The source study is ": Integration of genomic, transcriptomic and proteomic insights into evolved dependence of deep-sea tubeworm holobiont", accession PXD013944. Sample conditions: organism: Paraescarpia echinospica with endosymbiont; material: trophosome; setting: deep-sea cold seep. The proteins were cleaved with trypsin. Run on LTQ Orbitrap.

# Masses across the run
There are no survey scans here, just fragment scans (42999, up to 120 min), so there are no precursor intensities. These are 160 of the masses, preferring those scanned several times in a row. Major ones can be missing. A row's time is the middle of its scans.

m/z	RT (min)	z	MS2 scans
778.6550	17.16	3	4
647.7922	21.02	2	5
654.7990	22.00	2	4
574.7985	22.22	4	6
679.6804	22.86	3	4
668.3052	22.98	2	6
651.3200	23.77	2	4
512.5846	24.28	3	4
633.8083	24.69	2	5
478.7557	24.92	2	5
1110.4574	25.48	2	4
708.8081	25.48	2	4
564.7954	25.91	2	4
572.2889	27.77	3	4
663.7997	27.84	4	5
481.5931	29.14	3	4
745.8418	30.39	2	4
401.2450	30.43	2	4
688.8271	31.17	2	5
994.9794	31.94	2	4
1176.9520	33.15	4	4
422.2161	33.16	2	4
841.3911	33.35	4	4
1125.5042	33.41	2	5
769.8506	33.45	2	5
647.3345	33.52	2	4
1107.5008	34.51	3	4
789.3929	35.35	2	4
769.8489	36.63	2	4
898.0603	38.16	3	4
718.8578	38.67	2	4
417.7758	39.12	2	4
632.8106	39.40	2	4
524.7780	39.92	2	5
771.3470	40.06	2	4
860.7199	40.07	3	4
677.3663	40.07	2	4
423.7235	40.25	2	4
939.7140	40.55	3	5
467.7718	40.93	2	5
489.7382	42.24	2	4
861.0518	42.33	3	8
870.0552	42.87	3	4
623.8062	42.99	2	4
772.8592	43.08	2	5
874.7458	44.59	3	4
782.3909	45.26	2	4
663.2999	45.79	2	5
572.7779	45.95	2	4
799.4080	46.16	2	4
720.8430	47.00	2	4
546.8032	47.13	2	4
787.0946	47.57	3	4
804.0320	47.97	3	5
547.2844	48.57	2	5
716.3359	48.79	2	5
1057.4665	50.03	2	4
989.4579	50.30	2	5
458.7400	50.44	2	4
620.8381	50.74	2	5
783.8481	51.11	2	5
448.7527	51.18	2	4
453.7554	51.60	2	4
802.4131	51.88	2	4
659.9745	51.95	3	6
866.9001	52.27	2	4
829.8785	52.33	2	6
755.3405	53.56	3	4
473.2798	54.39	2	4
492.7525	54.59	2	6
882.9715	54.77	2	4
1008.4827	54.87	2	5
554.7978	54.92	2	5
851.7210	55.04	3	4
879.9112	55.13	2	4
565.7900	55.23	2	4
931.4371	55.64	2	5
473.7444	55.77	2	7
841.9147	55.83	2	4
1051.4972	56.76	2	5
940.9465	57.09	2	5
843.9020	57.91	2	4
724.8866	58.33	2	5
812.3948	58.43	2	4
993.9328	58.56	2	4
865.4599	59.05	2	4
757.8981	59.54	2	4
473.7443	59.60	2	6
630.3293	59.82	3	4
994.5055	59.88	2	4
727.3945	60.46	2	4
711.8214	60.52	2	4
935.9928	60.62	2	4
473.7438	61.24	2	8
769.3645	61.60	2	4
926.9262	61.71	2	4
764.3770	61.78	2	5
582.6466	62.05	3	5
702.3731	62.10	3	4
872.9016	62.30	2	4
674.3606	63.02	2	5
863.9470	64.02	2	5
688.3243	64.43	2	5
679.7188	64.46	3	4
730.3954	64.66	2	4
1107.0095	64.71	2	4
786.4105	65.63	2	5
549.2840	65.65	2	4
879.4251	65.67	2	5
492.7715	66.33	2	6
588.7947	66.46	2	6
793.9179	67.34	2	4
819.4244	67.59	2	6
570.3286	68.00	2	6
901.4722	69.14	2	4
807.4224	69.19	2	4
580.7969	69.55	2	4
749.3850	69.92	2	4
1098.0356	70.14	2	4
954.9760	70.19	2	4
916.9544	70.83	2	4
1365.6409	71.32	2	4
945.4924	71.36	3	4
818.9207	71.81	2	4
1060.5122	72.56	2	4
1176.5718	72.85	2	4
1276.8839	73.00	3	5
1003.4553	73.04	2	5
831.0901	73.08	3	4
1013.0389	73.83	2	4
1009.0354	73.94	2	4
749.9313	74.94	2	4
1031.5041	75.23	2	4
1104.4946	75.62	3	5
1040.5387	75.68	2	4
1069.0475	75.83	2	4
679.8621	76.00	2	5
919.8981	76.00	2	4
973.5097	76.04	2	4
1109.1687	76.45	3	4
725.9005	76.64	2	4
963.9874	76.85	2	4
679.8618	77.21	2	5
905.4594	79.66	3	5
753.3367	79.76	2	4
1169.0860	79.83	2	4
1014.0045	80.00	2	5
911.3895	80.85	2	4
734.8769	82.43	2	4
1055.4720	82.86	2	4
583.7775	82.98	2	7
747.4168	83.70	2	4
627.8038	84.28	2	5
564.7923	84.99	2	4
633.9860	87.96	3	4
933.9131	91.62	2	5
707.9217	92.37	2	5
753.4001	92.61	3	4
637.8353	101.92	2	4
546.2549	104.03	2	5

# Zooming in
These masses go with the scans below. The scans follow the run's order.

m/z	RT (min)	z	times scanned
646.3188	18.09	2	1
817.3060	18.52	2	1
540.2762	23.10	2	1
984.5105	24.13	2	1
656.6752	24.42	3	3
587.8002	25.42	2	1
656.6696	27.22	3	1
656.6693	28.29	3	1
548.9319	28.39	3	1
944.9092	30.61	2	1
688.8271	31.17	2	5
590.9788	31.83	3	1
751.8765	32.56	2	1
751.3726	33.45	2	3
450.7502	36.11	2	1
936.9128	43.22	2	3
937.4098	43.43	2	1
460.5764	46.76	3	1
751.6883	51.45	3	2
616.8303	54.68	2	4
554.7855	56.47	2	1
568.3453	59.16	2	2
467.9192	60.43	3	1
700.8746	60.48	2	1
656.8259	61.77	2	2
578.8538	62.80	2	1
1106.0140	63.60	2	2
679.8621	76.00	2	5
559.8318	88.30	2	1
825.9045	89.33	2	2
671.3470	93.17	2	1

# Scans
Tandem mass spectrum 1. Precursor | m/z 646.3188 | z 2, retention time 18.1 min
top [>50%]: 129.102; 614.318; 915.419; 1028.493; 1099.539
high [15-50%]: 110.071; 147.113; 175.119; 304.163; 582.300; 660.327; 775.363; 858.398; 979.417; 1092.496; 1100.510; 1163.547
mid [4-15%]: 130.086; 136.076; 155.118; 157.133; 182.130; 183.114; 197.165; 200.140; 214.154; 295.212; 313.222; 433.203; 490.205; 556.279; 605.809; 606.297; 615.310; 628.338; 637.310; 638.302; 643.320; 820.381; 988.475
Best hit: KALGM[+15.9949]DNIEER
Assignment confidence: almost certain
Competing matches: none found
Ion assignments: y8-CH4SO+ = 915.419, y10-CH4SO+ = 1099.539, prec-CH4SO++ = 614.318, y5+ = 660.327, y1+ = 175.119, y8+ = 979.417, y2+ = 304.163, b10-NH3+ = 1100.510, y9+ = 1092.496, y6+ = 775.363, y10+ = 1163.547, y7-CH4SO+ = 858.398, y3+ = 433.203, prec-H2O++ = 637.310, b2+ = 200.140, b3-H2O+ = 295.212, b3+ = 313.222, b2-H2O+ = 182.130, b2-NH3+ = 183.114, b9+ = 988.475, y8++ = 490.205

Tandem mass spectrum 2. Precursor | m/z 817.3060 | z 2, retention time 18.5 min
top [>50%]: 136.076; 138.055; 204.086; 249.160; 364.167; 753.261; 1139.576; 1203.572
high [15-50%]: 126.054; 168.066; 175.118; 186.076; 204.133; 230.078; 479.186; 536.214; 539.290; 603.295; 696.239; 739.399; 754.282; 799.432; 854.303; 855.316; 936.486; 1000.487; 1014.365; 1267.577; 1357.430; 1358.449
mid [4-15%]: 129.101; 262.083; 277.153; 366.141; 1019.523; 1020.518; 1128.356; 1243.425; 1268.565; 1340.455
Best hit: YINDNC[+57.0215]TGC[+57.0215]GDC[+57.0215]GK
Assignment confidence: almost certain
Competing matches: none found
Ion assignments: a2+ = 249.160, imm Y = 136.076, y7+ = 753.261, y3+ = 364.167, y5+ = 536.214, y8+ = 854.303, y6+ = 696.239, y2+ = 204.133, y4+ = 479.186, y12+ = 1357.430, y11+ = 1243.425, b2+ = 277.153, y12-NH3+ = 1340.455, y1-H2O+ = 129.101

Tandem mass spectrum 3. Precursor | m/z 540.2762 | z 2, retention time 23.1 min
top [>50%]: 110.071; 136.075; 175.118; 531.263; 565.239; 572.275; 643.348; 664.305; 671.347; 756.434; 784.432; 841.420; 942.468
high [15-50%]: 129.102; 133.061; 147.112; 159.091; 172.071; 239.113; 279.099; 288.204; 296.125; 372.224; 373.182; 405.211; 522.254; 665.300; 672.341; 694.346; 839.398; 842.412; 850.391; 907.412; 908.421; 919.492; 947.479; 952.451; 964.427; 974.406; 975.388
Best hit: RTDAQVLYN
Assignment confidence: almost certain
Competing matches: none found
Ion assignments: b6+ = 671.347, b7+ = 784.432, imm Y = 136.075, b5+ = 572.275, prec-H2O++ = 531.263, a7+ = 756.434, a6+ = 643.348, y1+ = 133.061, y2+ = 296.125, b8+ = 947.479, y2-NH3+ = 279.099, b3+ = 373.182

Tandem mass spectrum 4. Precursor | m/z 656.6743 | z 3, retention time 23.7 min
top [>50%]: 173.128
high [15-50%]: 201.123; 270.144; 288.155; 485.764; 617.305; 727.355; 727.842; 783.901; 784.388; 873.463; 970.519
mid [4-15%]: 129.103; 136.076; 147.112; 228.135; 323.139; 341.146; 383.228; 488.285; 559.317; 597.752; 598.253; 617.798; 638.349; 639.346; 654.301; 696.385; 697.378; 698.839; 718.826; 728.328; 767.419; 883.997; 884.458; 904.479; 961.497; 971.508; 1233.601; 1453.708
Best hit: TVSIIGYGSQGHAHANNLK via the M+1 peak
Assignment confidence: almost certain
Competing matches: none found
Ion assignments: a2+ = 173.128, b2+ = 201.123, y14++ = 727.355, b3-H2O+ = 270.144, y15++ = 783.901, b3+ = 288.155, y12++ = 617.305, y7+ = 767.419, y6+ = 696.385, b4-H2O+ = 383.228, y9+ = 961.497, y5+ = 559.317, y13++ = 698.839, y12+ = 1233.601, internal NL = 228.135, y1-H2O+ = 129.103, imm Y = 136.076, y1+ = 147.112, y14-NH3++ = 718.826, y4+ = 488.285, y14+ = 1453.708, y8+ = 904.479

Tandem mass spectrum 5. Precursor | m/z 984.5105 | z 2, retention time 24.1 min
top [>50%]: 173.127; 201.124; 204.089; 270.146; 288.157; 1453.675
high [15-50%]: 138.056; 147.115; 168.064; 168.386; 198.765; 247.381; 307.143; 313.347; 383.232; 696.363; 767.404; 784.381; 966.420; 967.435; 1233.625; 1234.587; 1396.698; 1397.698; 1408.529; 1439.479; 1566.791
Best hit: TVSIIGYGSQGHAHANNLK via the M+1 peak
Assignment confidence: highly likely
Competing matches: none found
Ion assignments: a2+ = 173.127, b2+ = 201.124, y14+ = 1453.675, b3+ = 288.157, b3-H2O+ = 270.146, b4-H2O+ = 383.232, y12+ = 1233.625, y13+ 13C = 1397.698, y15+ = 1566.791, y13+ = 1396.698, y7+ = 767.404, y1+ = 147.115

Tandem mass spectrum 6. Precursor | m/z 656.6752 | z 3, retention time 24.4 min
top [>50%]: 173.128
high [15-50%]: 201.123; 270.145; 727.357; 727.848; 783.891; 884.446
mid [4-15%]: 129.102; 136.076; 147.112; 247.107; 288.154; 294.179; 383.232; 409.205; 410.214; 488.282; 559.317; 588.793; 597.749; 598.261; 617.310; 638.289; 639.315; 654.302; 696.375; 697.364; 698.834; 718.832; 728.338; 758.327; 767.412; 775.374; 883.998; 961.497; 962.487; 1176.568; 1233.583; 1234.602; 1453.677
Best hit: TVSIIGYGSQGHAHANNLK via the M+1 peak
Assignment confidence: almost certain
Competing matches: none found
Ion assignments: a2+ = 173.128, y14++ = 727.357, b2+ = 201.123, b3-H2O+ = 270.145, y15++ = 783.891, b4-H2O+ = 383.232, y9+ = 961.497, y6+ = 696.375, b3+ = 288.154, y1-H2O+ = 129.102, y7+ = 767.412, y12++ = 617.310, y13++ = 698.834, y5+ = 559.317, y14+ = 1453.677, y1+ = 147.112, y14-NH3++ = 718.832, imm Y = 136.076, y15-NH3++ = 775.374, y11+ = 1176.568, y11++ = 588.793, y4+ = 488.282

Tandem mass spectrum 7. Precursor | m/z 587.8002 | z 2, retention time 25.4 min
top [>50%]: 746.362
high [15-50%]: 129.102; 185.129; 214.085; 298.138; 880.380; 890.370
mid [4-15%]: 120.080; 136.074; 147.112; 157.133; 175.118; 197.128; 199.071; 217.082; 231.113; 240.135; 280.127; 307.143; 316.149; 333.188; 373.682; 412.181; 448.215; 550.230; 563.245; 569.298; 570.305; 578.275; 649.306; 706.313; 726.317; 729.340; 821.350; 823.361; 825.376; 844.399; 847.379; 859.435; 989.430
Best hit: ESVLPAAC[+57.0215]TAR
Assignment confidence: highly likely
Competing matches: none found
Ion assignments: y7+ = 746.362, b3-H2O+ = 298.138, y8+ = 859.435, y7++ = 373.682, y1+ = 175.118, b3+ = 316.149, b2-H2O+ = 199.071, y5+ = 578.275, y6+ = 649.306, b2+ = 217.082, y7-NH3+ = 729.340, internal PAA = 240.135

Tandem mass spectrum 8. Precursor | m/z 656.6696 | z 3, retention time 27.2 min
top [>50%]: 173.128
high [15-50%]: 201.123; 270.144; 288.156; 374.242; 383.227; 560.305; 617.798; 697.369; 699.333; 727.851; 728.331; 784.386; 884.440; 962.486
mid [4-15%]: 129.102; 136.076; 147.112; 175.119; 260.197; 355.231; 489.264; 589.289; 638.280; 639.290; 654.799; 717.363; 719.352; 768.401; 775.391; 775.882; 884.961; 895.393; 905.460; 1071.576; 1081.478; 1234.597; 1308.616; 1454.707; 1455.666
Best hit: TVSIIGYGSQGHAHAN[+0.9840]NLK
Assignment confidence: highly likely
Competing matches: TVSIIGYGSQGHAHANN[+0.9840]LK (less likely)
Positional isomers that this scan does not fully resolve.
Ion assignments under the best match: a2+ = 173.128, b2+ = 201.123, y14++ = 727.851, b3-H2O+ = 270.144, y15++ = 784.386, y12++ = 617.798, y6+ = 697.369, y13++ = 699.333, b3+ = 288.156, y3+ = 374.242, y5+ = 560.305, y17++ = 884.440, y9+ = 962.486, b4-H2O+ = 383.227, y4+ = 489.264, y1-H2O+ = 129.102, y12+ = 1234.597, y7+ = 768.401, imm Y = 136.076, y1+ = 147.112, y11++ = 589.289, y15-H2O++ = 775.391, y2+ = 260.197, y15-NH3++ = 775.882, y8+ = 905.460

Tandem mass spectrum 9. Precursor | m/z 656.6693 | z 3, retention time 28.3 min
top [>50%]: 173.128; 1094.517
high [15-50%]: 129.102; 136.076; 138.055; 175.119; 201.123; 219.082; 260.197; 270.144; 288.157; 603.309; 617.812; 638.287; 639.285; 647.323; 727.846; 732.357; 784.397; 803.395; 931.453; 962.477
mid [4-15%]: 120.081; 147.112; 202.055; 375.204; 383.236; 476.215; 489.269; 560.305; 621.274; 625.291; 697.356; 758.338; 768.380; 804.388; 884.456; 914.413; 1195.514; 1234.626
The same precursor as scan 8. A modification may sit on another residue here, which would move the fragments between the two sites. Shared peaks include that scan's y4+, y5+, y6+, y9+, y12++, y14++, y15++ and y17++.
Best hit: TVSIIGYGSQGHAHANN[+0.9840]LK
Assignment confidence: more likely than not
Competing matches: TVSIIGYGSQGHAHAN[+0.9840]NLK (less likely)
Positional isomers that this scan does not fully resolve.
Ion assignments under the best match: a2+ = 173.128, b2+ = 201.123, imm Y = 136.076, b3-H2O+ = 270.144, y14++ = 727.846, y15++ = 784.397, y2+ = 260.197, y12++ = 617.812, b3+ = 288.157, y1-H2O+ = 129.102, y9+ = 962.477, b4-H2O+ = 383.236, y4+ = 489.269, y1+ = 147.112, y6+ = 697.356, y17++ = 884.456, y5+ = 560.305

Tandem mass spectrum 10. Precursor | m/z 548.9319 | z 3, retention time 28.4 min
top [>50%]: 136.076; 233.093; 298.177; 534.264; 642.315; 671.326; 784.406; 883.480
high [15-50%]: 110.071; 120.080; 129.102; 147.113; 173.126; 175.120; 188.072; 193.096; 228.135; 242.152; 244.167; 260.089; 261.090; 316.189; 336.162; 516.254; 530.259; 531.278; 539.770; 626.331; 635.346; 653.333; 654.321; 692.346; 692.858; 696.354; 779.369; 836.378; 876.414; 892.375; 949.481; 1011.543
Best hit: MEDGSLQVLHGGGTSR via the M+1 peak
Assignment confidence: highly likely
Competing matches: none found
Ion assignments: y7+ = 671.326, y8+ = 784.406, y6+ = 534.264, a2+ = 233.093, y9+ = 883.480, y1+ = 175.120, y14++ = 692.346, y10+ = 1011.543, b2+ = 261.090, y7++ = 336.162, y13-NH3++ = 626.331, internal DGS = 260.089, imm H = 110.071, internal QV = 228.135, y6-H2O+ = 516.254, internal LQ = 242.152

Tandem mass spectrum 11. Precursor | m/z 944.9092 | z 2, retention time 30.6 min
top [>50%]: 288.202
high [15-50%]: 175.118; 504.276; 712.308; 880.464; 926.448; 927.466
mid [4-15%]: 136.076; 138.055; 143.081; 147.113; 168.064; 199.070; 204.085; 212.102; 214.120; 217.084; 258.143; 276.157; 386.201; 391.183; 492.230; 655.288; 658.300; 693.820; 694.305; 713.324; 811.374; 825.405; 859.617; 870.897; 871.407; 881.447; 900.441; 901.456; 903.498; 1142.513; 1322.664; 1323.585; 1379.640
Best hit: AASESGPM[+15.9949]SETLGYTDEK
Assignment confidence: almost certain
Competing matches: none found
Ion assignments: y8+ = 926.448, y6+ = 712.308, y10+ = 1142.513, y4+ = 492.230, y12++ = 693.820, y3+ = 391.183, y6-H2O+ = 694.305, y2-H2O+ = 258.143, y13-H2O++ = 713.324, b3-H2O+ = 212.102, y7+ = 825.405, y13-CH4SO+ = 1379.640, y2+ = 276.157, imm Y = 136.076, y1+ = 147.113, y5+ = 655.288, b2+ = 143.081

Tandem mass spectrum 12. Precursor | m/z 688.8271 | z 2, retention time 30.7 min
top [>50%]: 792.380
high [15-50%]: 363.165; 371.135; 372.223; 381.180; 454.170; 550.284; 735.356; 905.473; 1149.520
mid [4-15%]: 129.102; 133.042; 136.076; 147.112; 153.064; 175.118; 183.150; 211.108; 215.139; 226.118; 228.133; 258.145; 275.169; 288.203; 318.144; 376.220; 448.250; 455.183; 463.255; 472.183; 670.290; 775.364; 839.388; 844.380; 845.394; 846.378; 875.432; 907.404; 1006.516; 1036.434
Best hit: [-17.0265]-QVC[+57.0215]TLGGQSSTQK
Assignment confidence: almost certain
Competing matches: none found
Ion assignments: y8+ = 792.380, b4-H2O+ = 454.170, b3+ = 371.135, y9+ = 905.473, y7+ = 735.356, y5+ = 550.284, y11-NH3+ = 1149.520, imm C(cam) = 133.042, b4+ = 472.183, y10+ = 1006.516, y1+ = 147.112, y8-NH3+ = 775.364, y1-H2O+ = 129.102, y2+ = 275.169, internal LGG = 228.133, y3+ = 376.220, y4+ = 463.255, y2-NH3+ = 258.145, internal TL = 215.139, b2+ = 211.108

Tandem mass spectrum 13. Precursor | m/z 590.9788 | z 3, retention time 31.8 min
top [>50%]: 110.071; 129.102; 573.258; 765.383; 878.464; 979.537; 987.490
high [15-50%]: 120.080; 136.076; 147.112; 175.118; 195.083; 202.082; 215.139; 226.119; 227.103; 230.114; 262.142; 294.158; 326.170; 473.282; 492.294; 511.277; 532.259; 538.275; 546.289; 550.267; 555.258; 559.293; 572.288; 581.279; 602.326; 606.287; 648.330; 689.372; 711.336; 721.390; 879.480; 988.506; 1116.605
Best hit: VGHVM[+15.9949]LHTLYEQGIR via the M+2 peak
Assignment confidence: almost certain
Competing matches: none found
Ion assignments: y6+ = 765.383, y7+ = 878.464, a2+ = 129.102, y8+ = 979.537, imm H = 110.071, imm Y = 136.076, y1+ = 175.118, b3+ = 294.158, y5+ = 602.326, y4+ = 473.282, y13+++ = 538.275

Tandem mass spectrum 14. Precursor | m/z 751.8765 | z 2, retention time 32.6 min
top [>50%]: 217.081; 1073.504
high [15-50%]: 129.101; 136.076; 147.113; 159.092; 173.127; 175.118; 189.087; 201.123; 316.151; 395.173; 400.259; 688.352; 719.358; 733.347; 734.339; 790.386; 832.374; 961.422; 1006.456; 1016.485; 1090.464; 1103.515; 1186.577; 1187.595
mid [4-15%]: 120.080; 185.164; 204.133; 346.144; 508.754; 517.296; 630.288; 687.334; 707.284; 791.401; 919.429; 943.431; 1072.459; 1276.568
Best hit: SEVLGPEASDQEIK via the M+1 peak
Assignment confidence: almost certain
Competing matches: none found
Ion assignments: b2+ = 217.081, y10+ = 1073.504, b3+ = 316.151, y9+ = 1016.485, y7+ = 790.386, y1+ = 147.113, y11+ = 1186.577, a2+ = 189.087, y6+ = 719.358, y1-H2O+ = 129.101, y4+ = 517.296, y8+ = 919.429, y9++ = 508.754

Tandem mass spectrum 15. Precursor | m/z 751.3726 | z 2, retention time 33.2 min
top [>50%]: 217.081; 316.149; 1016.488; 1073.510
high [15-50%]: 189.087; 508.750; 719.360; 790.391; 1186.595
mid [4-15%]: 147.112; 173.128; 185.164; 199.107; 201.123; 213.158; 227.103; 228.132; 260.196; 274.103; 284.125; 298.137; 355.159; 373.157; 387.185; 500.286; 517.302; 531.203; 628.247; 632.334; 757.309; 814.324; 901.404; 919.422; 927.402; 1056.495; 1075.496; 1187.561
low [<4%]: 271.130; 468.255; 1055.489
Best hit: SEVLGPEASDQEIK
Assignment confidence: almost certain
Competing matches: none found
Ion assignments: b2+ = 217.081, y10+ = 1073.510, b3+ = 316.149, y9+ = 1016.488, y7+ = 790.391, y11+ = 1186.595, a2+ = 189.087, y9++ = 508.750, y6+ = 719.360, y4+ = 517.302, b3-H2O+ = 298.137, y8+ = 919.422, internal VL-CO = 185.164, y1+ = 147.112, y5+ = 632.334, y2+ = 260.196, internal PE = 227.103, internal GPE = 284.125, internal GPEA = 355.159, internal PE-CO = 199.107, internal VL = 213.158, y7-NH3++ = 387.185, internal ASD = 274.103, y10-NH3+ = 1056.495, y10-H2O+ = 1055.489

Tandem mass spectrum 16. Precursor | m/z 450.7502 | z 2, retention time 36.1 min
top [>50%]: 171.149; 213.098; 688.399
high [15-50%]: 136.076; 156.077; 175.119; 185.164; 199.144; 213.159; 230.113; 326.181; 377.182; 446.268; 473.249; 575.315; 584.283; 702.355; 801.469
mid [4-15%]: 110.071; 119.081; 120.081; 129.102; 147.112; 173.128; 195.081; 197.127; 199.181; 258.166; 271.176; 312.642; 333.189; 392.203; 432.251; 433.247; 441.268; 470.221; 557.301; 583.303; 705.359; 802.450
Best hit: VVTQFLGH
Assignment confidence: almost certain
Competing matches: none found
Ion assignments: a2+ = 171.149, b6+ = 688.399, y2+ = 213.098, y1+ = 156.077, y4+ = 473.249, y6+ = 702.355, internal TQ = 230.113, b5+ = 575.315, y3+ = 326.181, internal TQF = 377.182, b2+ = 199.144, y5-NH3+ = 584.283, imm H = 110.071, imm F = 120.081, b5-H2O+ = 557.301

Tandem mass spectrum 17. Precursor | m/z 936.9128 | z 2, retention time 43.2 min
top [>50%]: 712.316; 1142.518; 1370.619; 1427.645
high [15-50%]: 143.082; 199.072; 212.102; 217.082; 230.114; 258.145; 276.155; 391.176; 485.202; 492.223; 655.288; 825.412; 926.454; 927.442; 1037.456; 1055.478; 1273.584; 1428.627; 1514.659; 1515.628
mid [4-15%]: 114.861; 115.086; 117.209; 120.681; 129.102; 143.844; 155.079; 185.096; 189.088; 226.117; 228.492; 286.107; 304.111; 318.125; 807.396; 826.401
Relative to scan 11, this peptide measures about 15.99 Da lighter. The peaks in common include that scan's y2+, y3+, y4+, y5+, y6+, y7+, y8+ and y10+.
Best hit: AASESGPMSETLGYTDEK
Assignment confidence: almost certain
Competing matches: none found
Ion assignments: y6+ = 712.316, y10+ = 1142.518, y12+ = 1370.619, y13+ = 1427.645, y4+ = 492.223, y7+ = 825.412, y8+ = 926.454, internal SE = 217.082, y2-H2O+ = 258.145, y2+ = 276.155, b3-H2O+ = 212.102, y9+ = 1055.478, y5+ = 655.288, b3+ = 230.114, y14+ = 1514.659, internal SE-H2O = 199.072, y3+ = 391.176, y11+ = 1273.584, b6-H2O+ = 485.202, b2+ = 143.082, y7-H2O+ = 807.396, a2+ = 115.086, internal SE-CO = 189.088, y1-H2O+ = 129.102

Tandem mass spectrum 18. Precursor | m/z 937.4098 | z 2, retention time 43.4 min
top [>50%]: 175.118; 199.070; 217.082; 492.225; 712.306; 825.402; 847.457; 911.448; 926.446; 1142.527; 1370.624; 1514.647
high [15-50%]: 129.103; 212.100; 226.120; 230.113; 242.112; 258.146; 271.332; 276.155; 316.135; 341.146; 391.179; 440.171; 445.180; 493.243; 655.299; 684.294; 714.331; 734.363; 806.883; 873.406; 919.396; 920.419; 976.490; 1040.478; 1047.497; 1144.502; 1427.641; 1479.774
Best hit: AASESGPMSETLGYTDEK via the M+1 peak
Assignment confidence: almost certain
Competing matches: none found
Ion assignments: y6+ = 712.306, y10+ = 1142.527, internal SE = 217.082, y8+ = 926.446, y7+ = 825.402, y12+ = 1370.624, y4+ = 492.225, y14+ = 1514.647, internal SE-H2O = 199.070, y13+ = 1427.641, y2-H2O+ = 258.146, internal SGP = 242.112, b3+ = 230.113, y5+ = 655.299, y2+ = 276.155, b3-H2O+ = 212.100, y13++ = 714.331, b4-H2O+ = 341.146, internal PMS = 316.135, y3+ = 391.179, y1-H2O+ = 129.103

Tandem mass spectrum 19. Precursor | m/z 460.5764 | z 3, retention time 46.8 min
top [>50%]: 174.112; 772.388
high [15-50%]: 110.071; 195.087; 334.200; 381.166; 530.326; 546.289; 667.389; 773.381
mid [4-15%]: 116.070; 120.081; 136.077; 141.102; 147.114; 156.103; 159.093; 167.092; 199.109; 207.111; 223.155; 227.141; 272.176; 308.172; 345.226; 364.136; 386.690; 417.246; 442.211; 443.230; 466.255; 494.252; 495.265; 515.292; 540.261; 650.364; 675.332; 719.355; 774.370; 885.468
Best hit: LWGHLPEEIER via the M+1 peak
Assignment confidence: almost certain
Competing matches: none found
Ion assignments: y6+ = 772.388, internal WGH = 381.166, imm H = 110.071, y4+ = 546.289, y7+ = 885.468, a4+ = 466.255, y5+ = 675.332, y3+ = 417.246, internal GHL = 308.172, a2+ = 272.176, b4+ = 494.252, imm W = 159.093

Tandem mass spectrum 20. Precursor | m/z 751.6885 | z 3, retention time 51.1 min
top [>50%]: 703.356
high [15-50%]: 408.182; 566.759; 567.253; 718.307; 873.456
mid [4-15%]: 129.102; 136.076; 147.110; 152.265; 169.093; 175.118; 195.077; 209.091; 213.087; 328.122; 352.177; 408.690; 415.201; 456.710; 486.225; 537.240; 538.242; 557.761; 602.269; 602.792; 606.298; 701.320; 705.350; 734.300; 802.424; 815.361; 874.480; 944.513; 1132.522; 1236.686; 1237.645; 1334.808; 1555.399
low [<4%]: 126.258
Best hit: EMLNDYPPYGQAAVPASC[+57.0215]LR via the M+1 peak
Assignment confidence: highly likely
Competing matches: none found
Ion assignments: y6+ = 703.356, y8+ = 873.456, imm Y = 136.076, y7+ = 802.424, y9+ = 944.513, y1+ = 175.118, y6++ = 352.177, y5+ = 606.298

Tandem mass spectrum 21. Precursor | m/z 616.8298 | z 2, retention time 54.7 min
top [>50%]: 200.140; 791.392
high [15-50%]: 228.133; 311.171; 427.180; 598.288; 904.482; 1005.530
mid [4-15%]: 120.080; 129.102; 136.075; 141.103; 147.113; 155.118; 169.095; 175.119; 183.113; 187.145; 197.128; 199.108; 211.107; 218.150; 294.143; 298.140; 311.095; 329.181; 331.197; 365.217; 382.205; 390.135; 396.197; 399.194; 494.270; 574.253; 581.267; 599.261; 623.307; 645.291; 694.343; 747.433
Best hit: NLTLPAEEFAK
Assignment confidence: almost certain
Competing matches: none found
Ion assignments: y7+ = 791.392, a2+ = 200.140, b3-H2O+ = 311.171, y9+ = 1005.530, b2+ = 228.133, y8+ = 904.482, internal PAEE = 427.180, y3+ = 365.217, internal PAEEF = 574.253, b3+ = 329.181, y4+ = 494.270, internal PAE = 298.140, y6+ = 694.343, imm F = 120.080, internal PAEEFA = 645.291, y1-H2O+ = 129.102, y5+ = 623.307, y1+ = 147.113, y7++ = 396.197, b2-NH3+ = 211.107, internal PA-CO = 141.103, internal PA = 169.095, y2+ = 218.150

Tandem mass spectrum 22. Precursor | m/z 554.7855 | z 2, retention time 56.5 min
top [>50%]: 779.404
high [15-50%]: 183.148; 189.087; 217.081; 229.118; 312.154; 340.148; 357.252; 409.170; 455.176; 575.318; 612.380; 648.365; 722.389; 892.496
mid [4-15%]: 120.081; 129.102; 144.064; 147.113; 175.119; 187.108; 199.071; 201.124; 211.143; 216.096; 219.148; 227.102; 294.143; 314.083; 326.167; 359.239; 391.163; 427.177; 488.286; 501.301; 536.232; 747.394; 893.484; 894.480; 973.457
Best hit: DTLGFSEALR
Assignment confidence: almost certain
Competing matches: none found
Ion assignments: y7+ = 779.404, b3-H2O+ = 312.154, y5+ = 575.318, y6+ = 722.389, y8+ = 892.496, b2+ = 217.081, a2+ = 189.087, imm F = 120.081, y1+ = 175.119, b2-H2O+ = 199.071, y3+ = 359.239, y4+ = 488.286

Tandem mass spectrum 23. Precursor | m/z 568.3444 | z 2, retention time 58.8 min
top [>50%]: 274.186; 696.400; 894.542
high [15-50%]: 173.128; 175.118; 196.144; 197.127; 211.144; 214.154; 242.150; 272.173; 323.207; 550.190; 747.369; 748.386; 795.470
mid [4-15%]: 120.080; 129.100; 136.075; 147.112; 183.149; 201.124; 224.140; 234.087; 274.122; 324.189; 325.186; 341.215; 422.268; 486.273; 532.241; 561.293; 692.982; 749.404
Best hit: QIVVPLPDVR
Assignment confidence: almost certain
Competing matches: none found
Ion assignments: y6+ = 696.400, y8+ = 894.542, y2+ = 274.186, y7+ = 795.470, a2+ = 214.154, b3-H2O+ = 323.207, y1+ = 175.118, internal VP = 197.127, b2+ = 242.150, internal PL = 211.144, internal PL-CO = 183.149, b3-NH3+ = 324.189, b3+ = 341.215, y4+ = 486.273, b2-H2O+ = 224.140

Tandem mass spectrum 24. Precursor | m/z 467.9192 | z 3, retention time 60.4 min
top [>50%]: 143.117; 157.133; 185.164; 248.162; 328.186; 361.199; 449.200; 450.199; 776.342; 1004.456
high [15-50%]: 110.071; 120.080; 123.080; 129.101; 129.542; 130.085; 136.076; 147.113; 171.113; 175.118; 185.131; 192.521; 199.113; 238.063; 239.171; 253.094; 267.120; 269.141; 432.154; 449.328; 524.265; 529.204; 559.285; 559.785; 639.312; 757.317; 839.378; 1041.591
Best hit: IAVIDLHDFETK via the M+1 peak
Assignment confidence: almost certain
Competing matches: none found
Ion assignments: a2+ = 157.133, y8+ = 1004.456, y6+ = 776.342, y2+ = 248.162, internal VID = 328.186, b2+ = 185.131, internal HDFE = 529.204, imm F = 120.080, y1-H2O+ = 129.101, y9++ 13C = 559.785, y9++ = 559.285, y1+ = 147.113, y4+ = 524.265, imm H = 110.071, y1-NH3+ = 130.085

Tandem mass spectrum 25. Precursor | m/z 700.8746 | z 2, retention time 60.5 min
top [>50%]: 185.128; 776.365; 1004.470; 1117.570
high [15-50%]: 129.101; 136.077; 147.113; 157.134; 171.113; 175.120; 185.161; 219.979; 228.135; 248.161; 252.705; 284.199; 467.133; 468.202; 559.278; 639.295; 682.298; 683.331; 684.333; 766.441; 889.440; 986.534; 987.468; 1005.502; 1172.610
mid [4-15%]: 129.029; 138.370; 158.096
Best hit: IAVIDLHDFETK
Assignment confidence: almost certain
Competing matches: none found
Ion assignments: b2+ = 185.128, y8+ = 1004.470, y6+ = 776.365, y9+ = 1117.570, y2+ = 248.161, b3+ = 284.199, a2+ = 157.134, y7+ = 889.440, y9++ = 559.278, y5+ = 639.295, y1+ = 147.113, y1-H2O+ = 129.101, internal AV = 171.113

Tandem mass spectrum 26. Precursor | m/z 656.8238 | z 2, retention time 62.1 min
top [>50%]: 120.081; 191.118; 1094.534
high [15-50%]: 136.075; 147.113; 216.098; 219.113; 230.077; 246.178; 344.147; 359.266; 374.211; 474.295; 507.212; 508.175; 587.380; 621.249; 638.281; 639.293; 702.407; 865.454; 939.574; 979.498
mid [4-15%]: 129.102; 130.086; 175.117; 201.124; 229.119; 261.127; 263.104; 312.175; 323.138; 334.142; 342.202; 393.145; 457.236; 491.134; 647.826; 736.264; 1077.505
Best hit: AFDNYDIDIVK
Assignment confidence: almost certain
Competing matches: none found
Ion assignments: a2+ = 191.118, imm F = 120.081, y9+ = 1094.534, y6+ = 702.407, y7+ = 865.454, y5+ = 587.380, y4+ = 474.295, y1+ = 147.113, y2+ = 246.178, y8+ = 979.498, b2+ = 219.113, internal DID = 344.147, internal YDID = 507.212, internal DN = 230.077, y3+ = 359.266, imm Y = 136.075, internal FD = 263.104, y1-H2O+ = 129.102, y9-NH3+ = 1077.505, internal DI = 229.119, b3+ = 334.142, y1-NH3+ = 130.086, internal IDI = 342.202, internal DI-CO = 201.124, prec-H2O++ = 647.826

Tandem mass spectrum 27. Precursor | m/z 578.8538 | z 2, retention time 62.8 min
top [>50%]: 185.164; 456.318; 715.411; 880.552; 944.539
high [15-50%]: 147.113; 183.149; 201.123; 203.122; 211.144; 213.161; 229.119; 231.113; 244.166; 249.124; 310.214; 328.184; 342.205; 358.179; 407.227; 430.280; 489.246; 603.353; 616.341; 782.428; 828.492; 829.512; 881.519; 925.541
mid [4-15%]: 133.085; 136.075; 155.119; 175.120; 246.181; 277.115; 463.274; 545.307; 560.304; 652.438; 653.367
Best hit: VIDLIM[+15.9949]PIVK
Assignment confidence: almost certain
Competing matches: none found
Ion assignments: a2+ = 185.164, y8-CH4SO+ = 880.552, y8+ = 944.539, y4+ = 456.318, b3+ = 328.184, y5+ = 603.353, y7+ = 829.512, b2+ = 213.161, internal PIV = 310.214, y1+ = 147.113, internal IM[+15.9949]P = 358.179, y2+ = 246.181, y6-CH4SO+ = 652.438

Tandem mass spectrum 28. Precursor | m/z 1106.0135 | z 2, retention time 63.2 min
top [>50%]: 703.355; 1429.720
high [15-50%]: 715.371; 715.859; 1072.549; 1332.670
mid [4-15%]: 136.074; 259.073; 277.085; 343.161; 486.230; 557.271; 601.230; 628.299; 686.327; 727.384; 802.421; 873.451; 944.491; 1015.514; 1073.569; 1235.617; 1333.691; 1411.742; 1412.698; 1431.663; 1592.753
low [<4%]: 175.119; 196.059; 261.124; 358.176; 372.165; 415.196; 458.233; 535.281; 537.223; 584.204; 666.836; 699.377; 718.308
Best hit: EM[+15.9949]LNDYPPYGQAAVPASCLR
Assignment confidence: highly likely
Competing matches: none found
Ion assignments: y14+ = 1429.720, y14++ = 715.371, y13+ = 1332.670, y11+ = 1072.549, y7-H2O+ = 727.384, b2-H2O+ = 259.073, b5-H2O+ = 601.230, b2+ = 277.085, y14-NH3+ = 1412.698, y12+ = 1235.617, internal LND = 343.161, imm Y = 136.074, y1+ = 175.119, internal YPP = 358.176, internal PPYG = 415.196, internal M[+15.9949]L = 261.124, y13++ = 666.836

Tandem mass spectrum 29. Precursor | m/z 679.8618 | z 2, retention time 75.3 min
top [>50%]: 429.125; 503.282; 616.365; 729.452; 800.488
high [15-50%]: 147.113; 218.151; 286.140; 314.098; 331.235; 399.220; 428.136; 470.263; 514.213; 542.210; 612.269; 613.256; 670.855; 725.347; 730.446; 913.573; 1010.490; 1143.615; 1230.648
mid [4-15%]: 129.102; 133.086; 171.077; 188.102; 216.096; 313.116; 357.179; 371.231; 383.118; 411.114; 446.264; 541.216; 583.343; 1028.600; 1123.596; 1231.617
Best hit: QSDDLAILGDLAK
Assignment confidence: almost certain
Competing matches: none found
Ion assignments: y6+ = 616.365, y8+ = 800.488, b4-NH3+ = 429.125, y7+ = 729.452, y5+ = 503.282, prec-H2O++ = 670.855, b5-NH3+ = 542.210, b10-H2O+ = 1010.490, internal LGD = 286.140, y2+ = 218.151, y9+ = 913.573, b4-H2O+ = 428.136, y3+ = 331.235, y11+ = 1143.615, b6-H2O+ = 612.269, y1+ = 147.113, b3-NH3+ = 314.098, b7-H2O+ = 725.347, y12+ = 1230.648, y4+ = 446.264, b3-H2O+ = 313.116, internal GDLA = 357.179, y1-H2O+ = 129.102, b2+ = 216.096, y10+ = 1028.600, a2+ = 188.102

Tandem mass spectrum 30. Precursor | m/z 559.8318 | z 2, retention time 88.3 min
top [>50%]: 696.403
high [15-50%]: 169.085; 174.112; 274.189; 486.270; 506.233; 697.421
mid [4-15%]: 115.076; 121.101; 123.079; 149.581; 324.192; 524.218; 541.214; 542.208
Compared with scan 23, this peptide measures about 17.03 Da lighter. Recurring here: scan 23's y2+, y4+ and y6+. Shifted by that mass: scan 23's b3+ to 324.192.
Best hit: [-17.0265]-QIVVPLPDVR
Assignment confidence: highly likely
Competing matches: none found
Ion assignments: y6+ = 696.403, y2+ = 274.189, y4+ = 486.270, b3+ = 324.192

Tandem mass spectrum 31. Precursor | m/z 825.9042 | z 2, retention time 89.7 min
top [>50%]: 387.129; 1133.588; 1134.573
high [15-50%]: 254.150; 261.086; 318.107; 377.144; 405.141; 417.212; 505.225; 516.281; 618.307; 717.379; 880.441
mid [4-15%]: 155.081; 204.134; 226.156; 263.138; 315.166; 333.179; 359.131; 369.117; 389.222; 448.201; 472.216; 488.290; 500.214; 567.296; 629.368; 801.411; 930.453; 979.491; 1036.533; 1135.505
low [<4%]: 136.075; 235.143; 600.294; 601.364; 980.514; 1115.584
Best hit: YN[-17.0265]GSLPGVYVLGDEGK
Assignment confidence: more likely than not
Competing matches: none found
Ion assignments: b4-H2O+ = 387.129, y11+ = 1133.588, y6+ = 618.307, b2+ = 261.086, b3+ = 318.107, b4+ = 405.141, y8+ = 880.441, y5+ = 505.225, a4+ = 377.144, internal PGV = 254.150, y7+ = 717.379, internal PGVY = 417.212, internal PGVYV = 516.281, y10+ = 1036.533, internal PG = 155.081, b5-H2O+ = 500.214, y3+ = 333.179, y11++ = 567.296, internal PGVYVL = 629.368, y2+ = 204.134, y3-H2O+ = 315.166, internal VY = 263.138, y4+ = 448.201, y11-H2O+ = 1115.584, internal VY-CO = 235.143, y6-H2O+ = 600.294, imm Y = 136.075

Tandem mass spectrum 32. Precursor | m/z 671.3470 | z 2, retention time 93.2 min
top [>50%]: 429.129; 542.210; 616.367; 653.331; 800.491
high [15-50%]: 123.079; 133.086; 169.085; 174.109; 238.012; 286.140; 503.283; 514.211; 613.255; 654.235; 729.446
Compared with scan 29, the neutral mass is about 17.03 Da lighter. Recurring here: that scan's y5+, y6+, y7+ and y8+.
Best hit: [-17.0265]-QSDDLAILGDLAK
Assignment confidence: highly likely
Competing matches: none found
Ion assignments: b4+ = 429.129, y6+ = 616.367, y8+ = 800.491, b5+ = 542.210, y7+ = 729.446, y5+ = 503.283, b6+ = 613.255, internal LGD = 286.140, a5+ = 514.211

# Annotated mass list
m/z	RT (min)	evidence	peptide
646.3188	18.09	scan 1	KALGM[+15.9949]DNIEER
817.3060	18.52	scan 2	YINDNC[+57.0215]TGC[+57.0215]GDC[+57.0215]GK
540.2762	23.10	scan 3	RTDAQVLYN
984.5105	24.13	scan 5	TVSIIGYGSQGHAHANNLK via the M+1 peak
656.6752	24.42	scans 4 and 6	TVSIIGYGSQGHAHANNLK via the M+1 peak
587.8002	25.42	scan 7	ESVLPAAC[+57.0215]TAR
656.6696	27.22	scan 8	TVSIIGYGSQGHAHAN[+0.9840]NLK (site uncertain)
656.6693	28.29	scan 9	TVSIIGYGSQGHAHANN[+0.9840]LK (site uncertain)
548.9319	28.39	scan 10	MEDGSLQVLHGGGTSR via the M+1 peak
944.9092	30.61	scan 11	AASESGPM[+15.9949]SETLGYTDEK
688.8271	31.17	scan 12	[-17.0265]-QVC[+57.0215]TLGGQSSTQK
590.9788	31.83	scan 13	VGHVM[+15.9949]LHTLYEQGIR via the M+2 peak
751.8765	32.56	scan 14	SEVLGPEASDQEIK via the M+1 peak
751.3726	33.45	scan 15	SEVLGPEASDQEIK
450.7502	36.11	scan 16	VVTQFLGH
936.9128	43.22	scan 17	AASESGPMSETLGYTDEK
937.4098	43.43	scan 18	AASESGPMSETLGYTDEK via the M+1 peak
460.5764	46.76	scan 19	LWGHLPEEIER via the M+1 peak
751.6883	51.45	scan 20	EMLNDYPPYGQAAVPASC[+57.0215]LR via the M+1 peak
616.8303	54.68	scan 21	NLTLPAEEFAK
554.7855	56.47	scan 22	DTLGFSEALR
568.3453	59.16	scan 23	QIVVPLPDVR
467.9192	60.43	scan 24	IAVIDLHDFETK via the M+1 peak
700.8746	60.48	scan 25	IAVIDLHDFETK
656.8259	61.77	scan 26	AFDNYDIDIVK
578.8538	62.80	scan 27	VIDLIM[+15.9949]PIVK
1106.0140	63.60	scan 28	EM[+15.9949]LNDYPPYGQAAVPASCLR
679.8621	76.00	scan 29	QSDDLAILGDLAK
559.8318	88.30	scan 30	[-17.0265]-QIVVPLPDVR
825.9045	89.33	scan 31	YN[-17.0265]GSLPGVYVLGDEGK (uncertain)
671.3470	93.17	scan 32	[-17.0265]-QSDDLAILGDLAK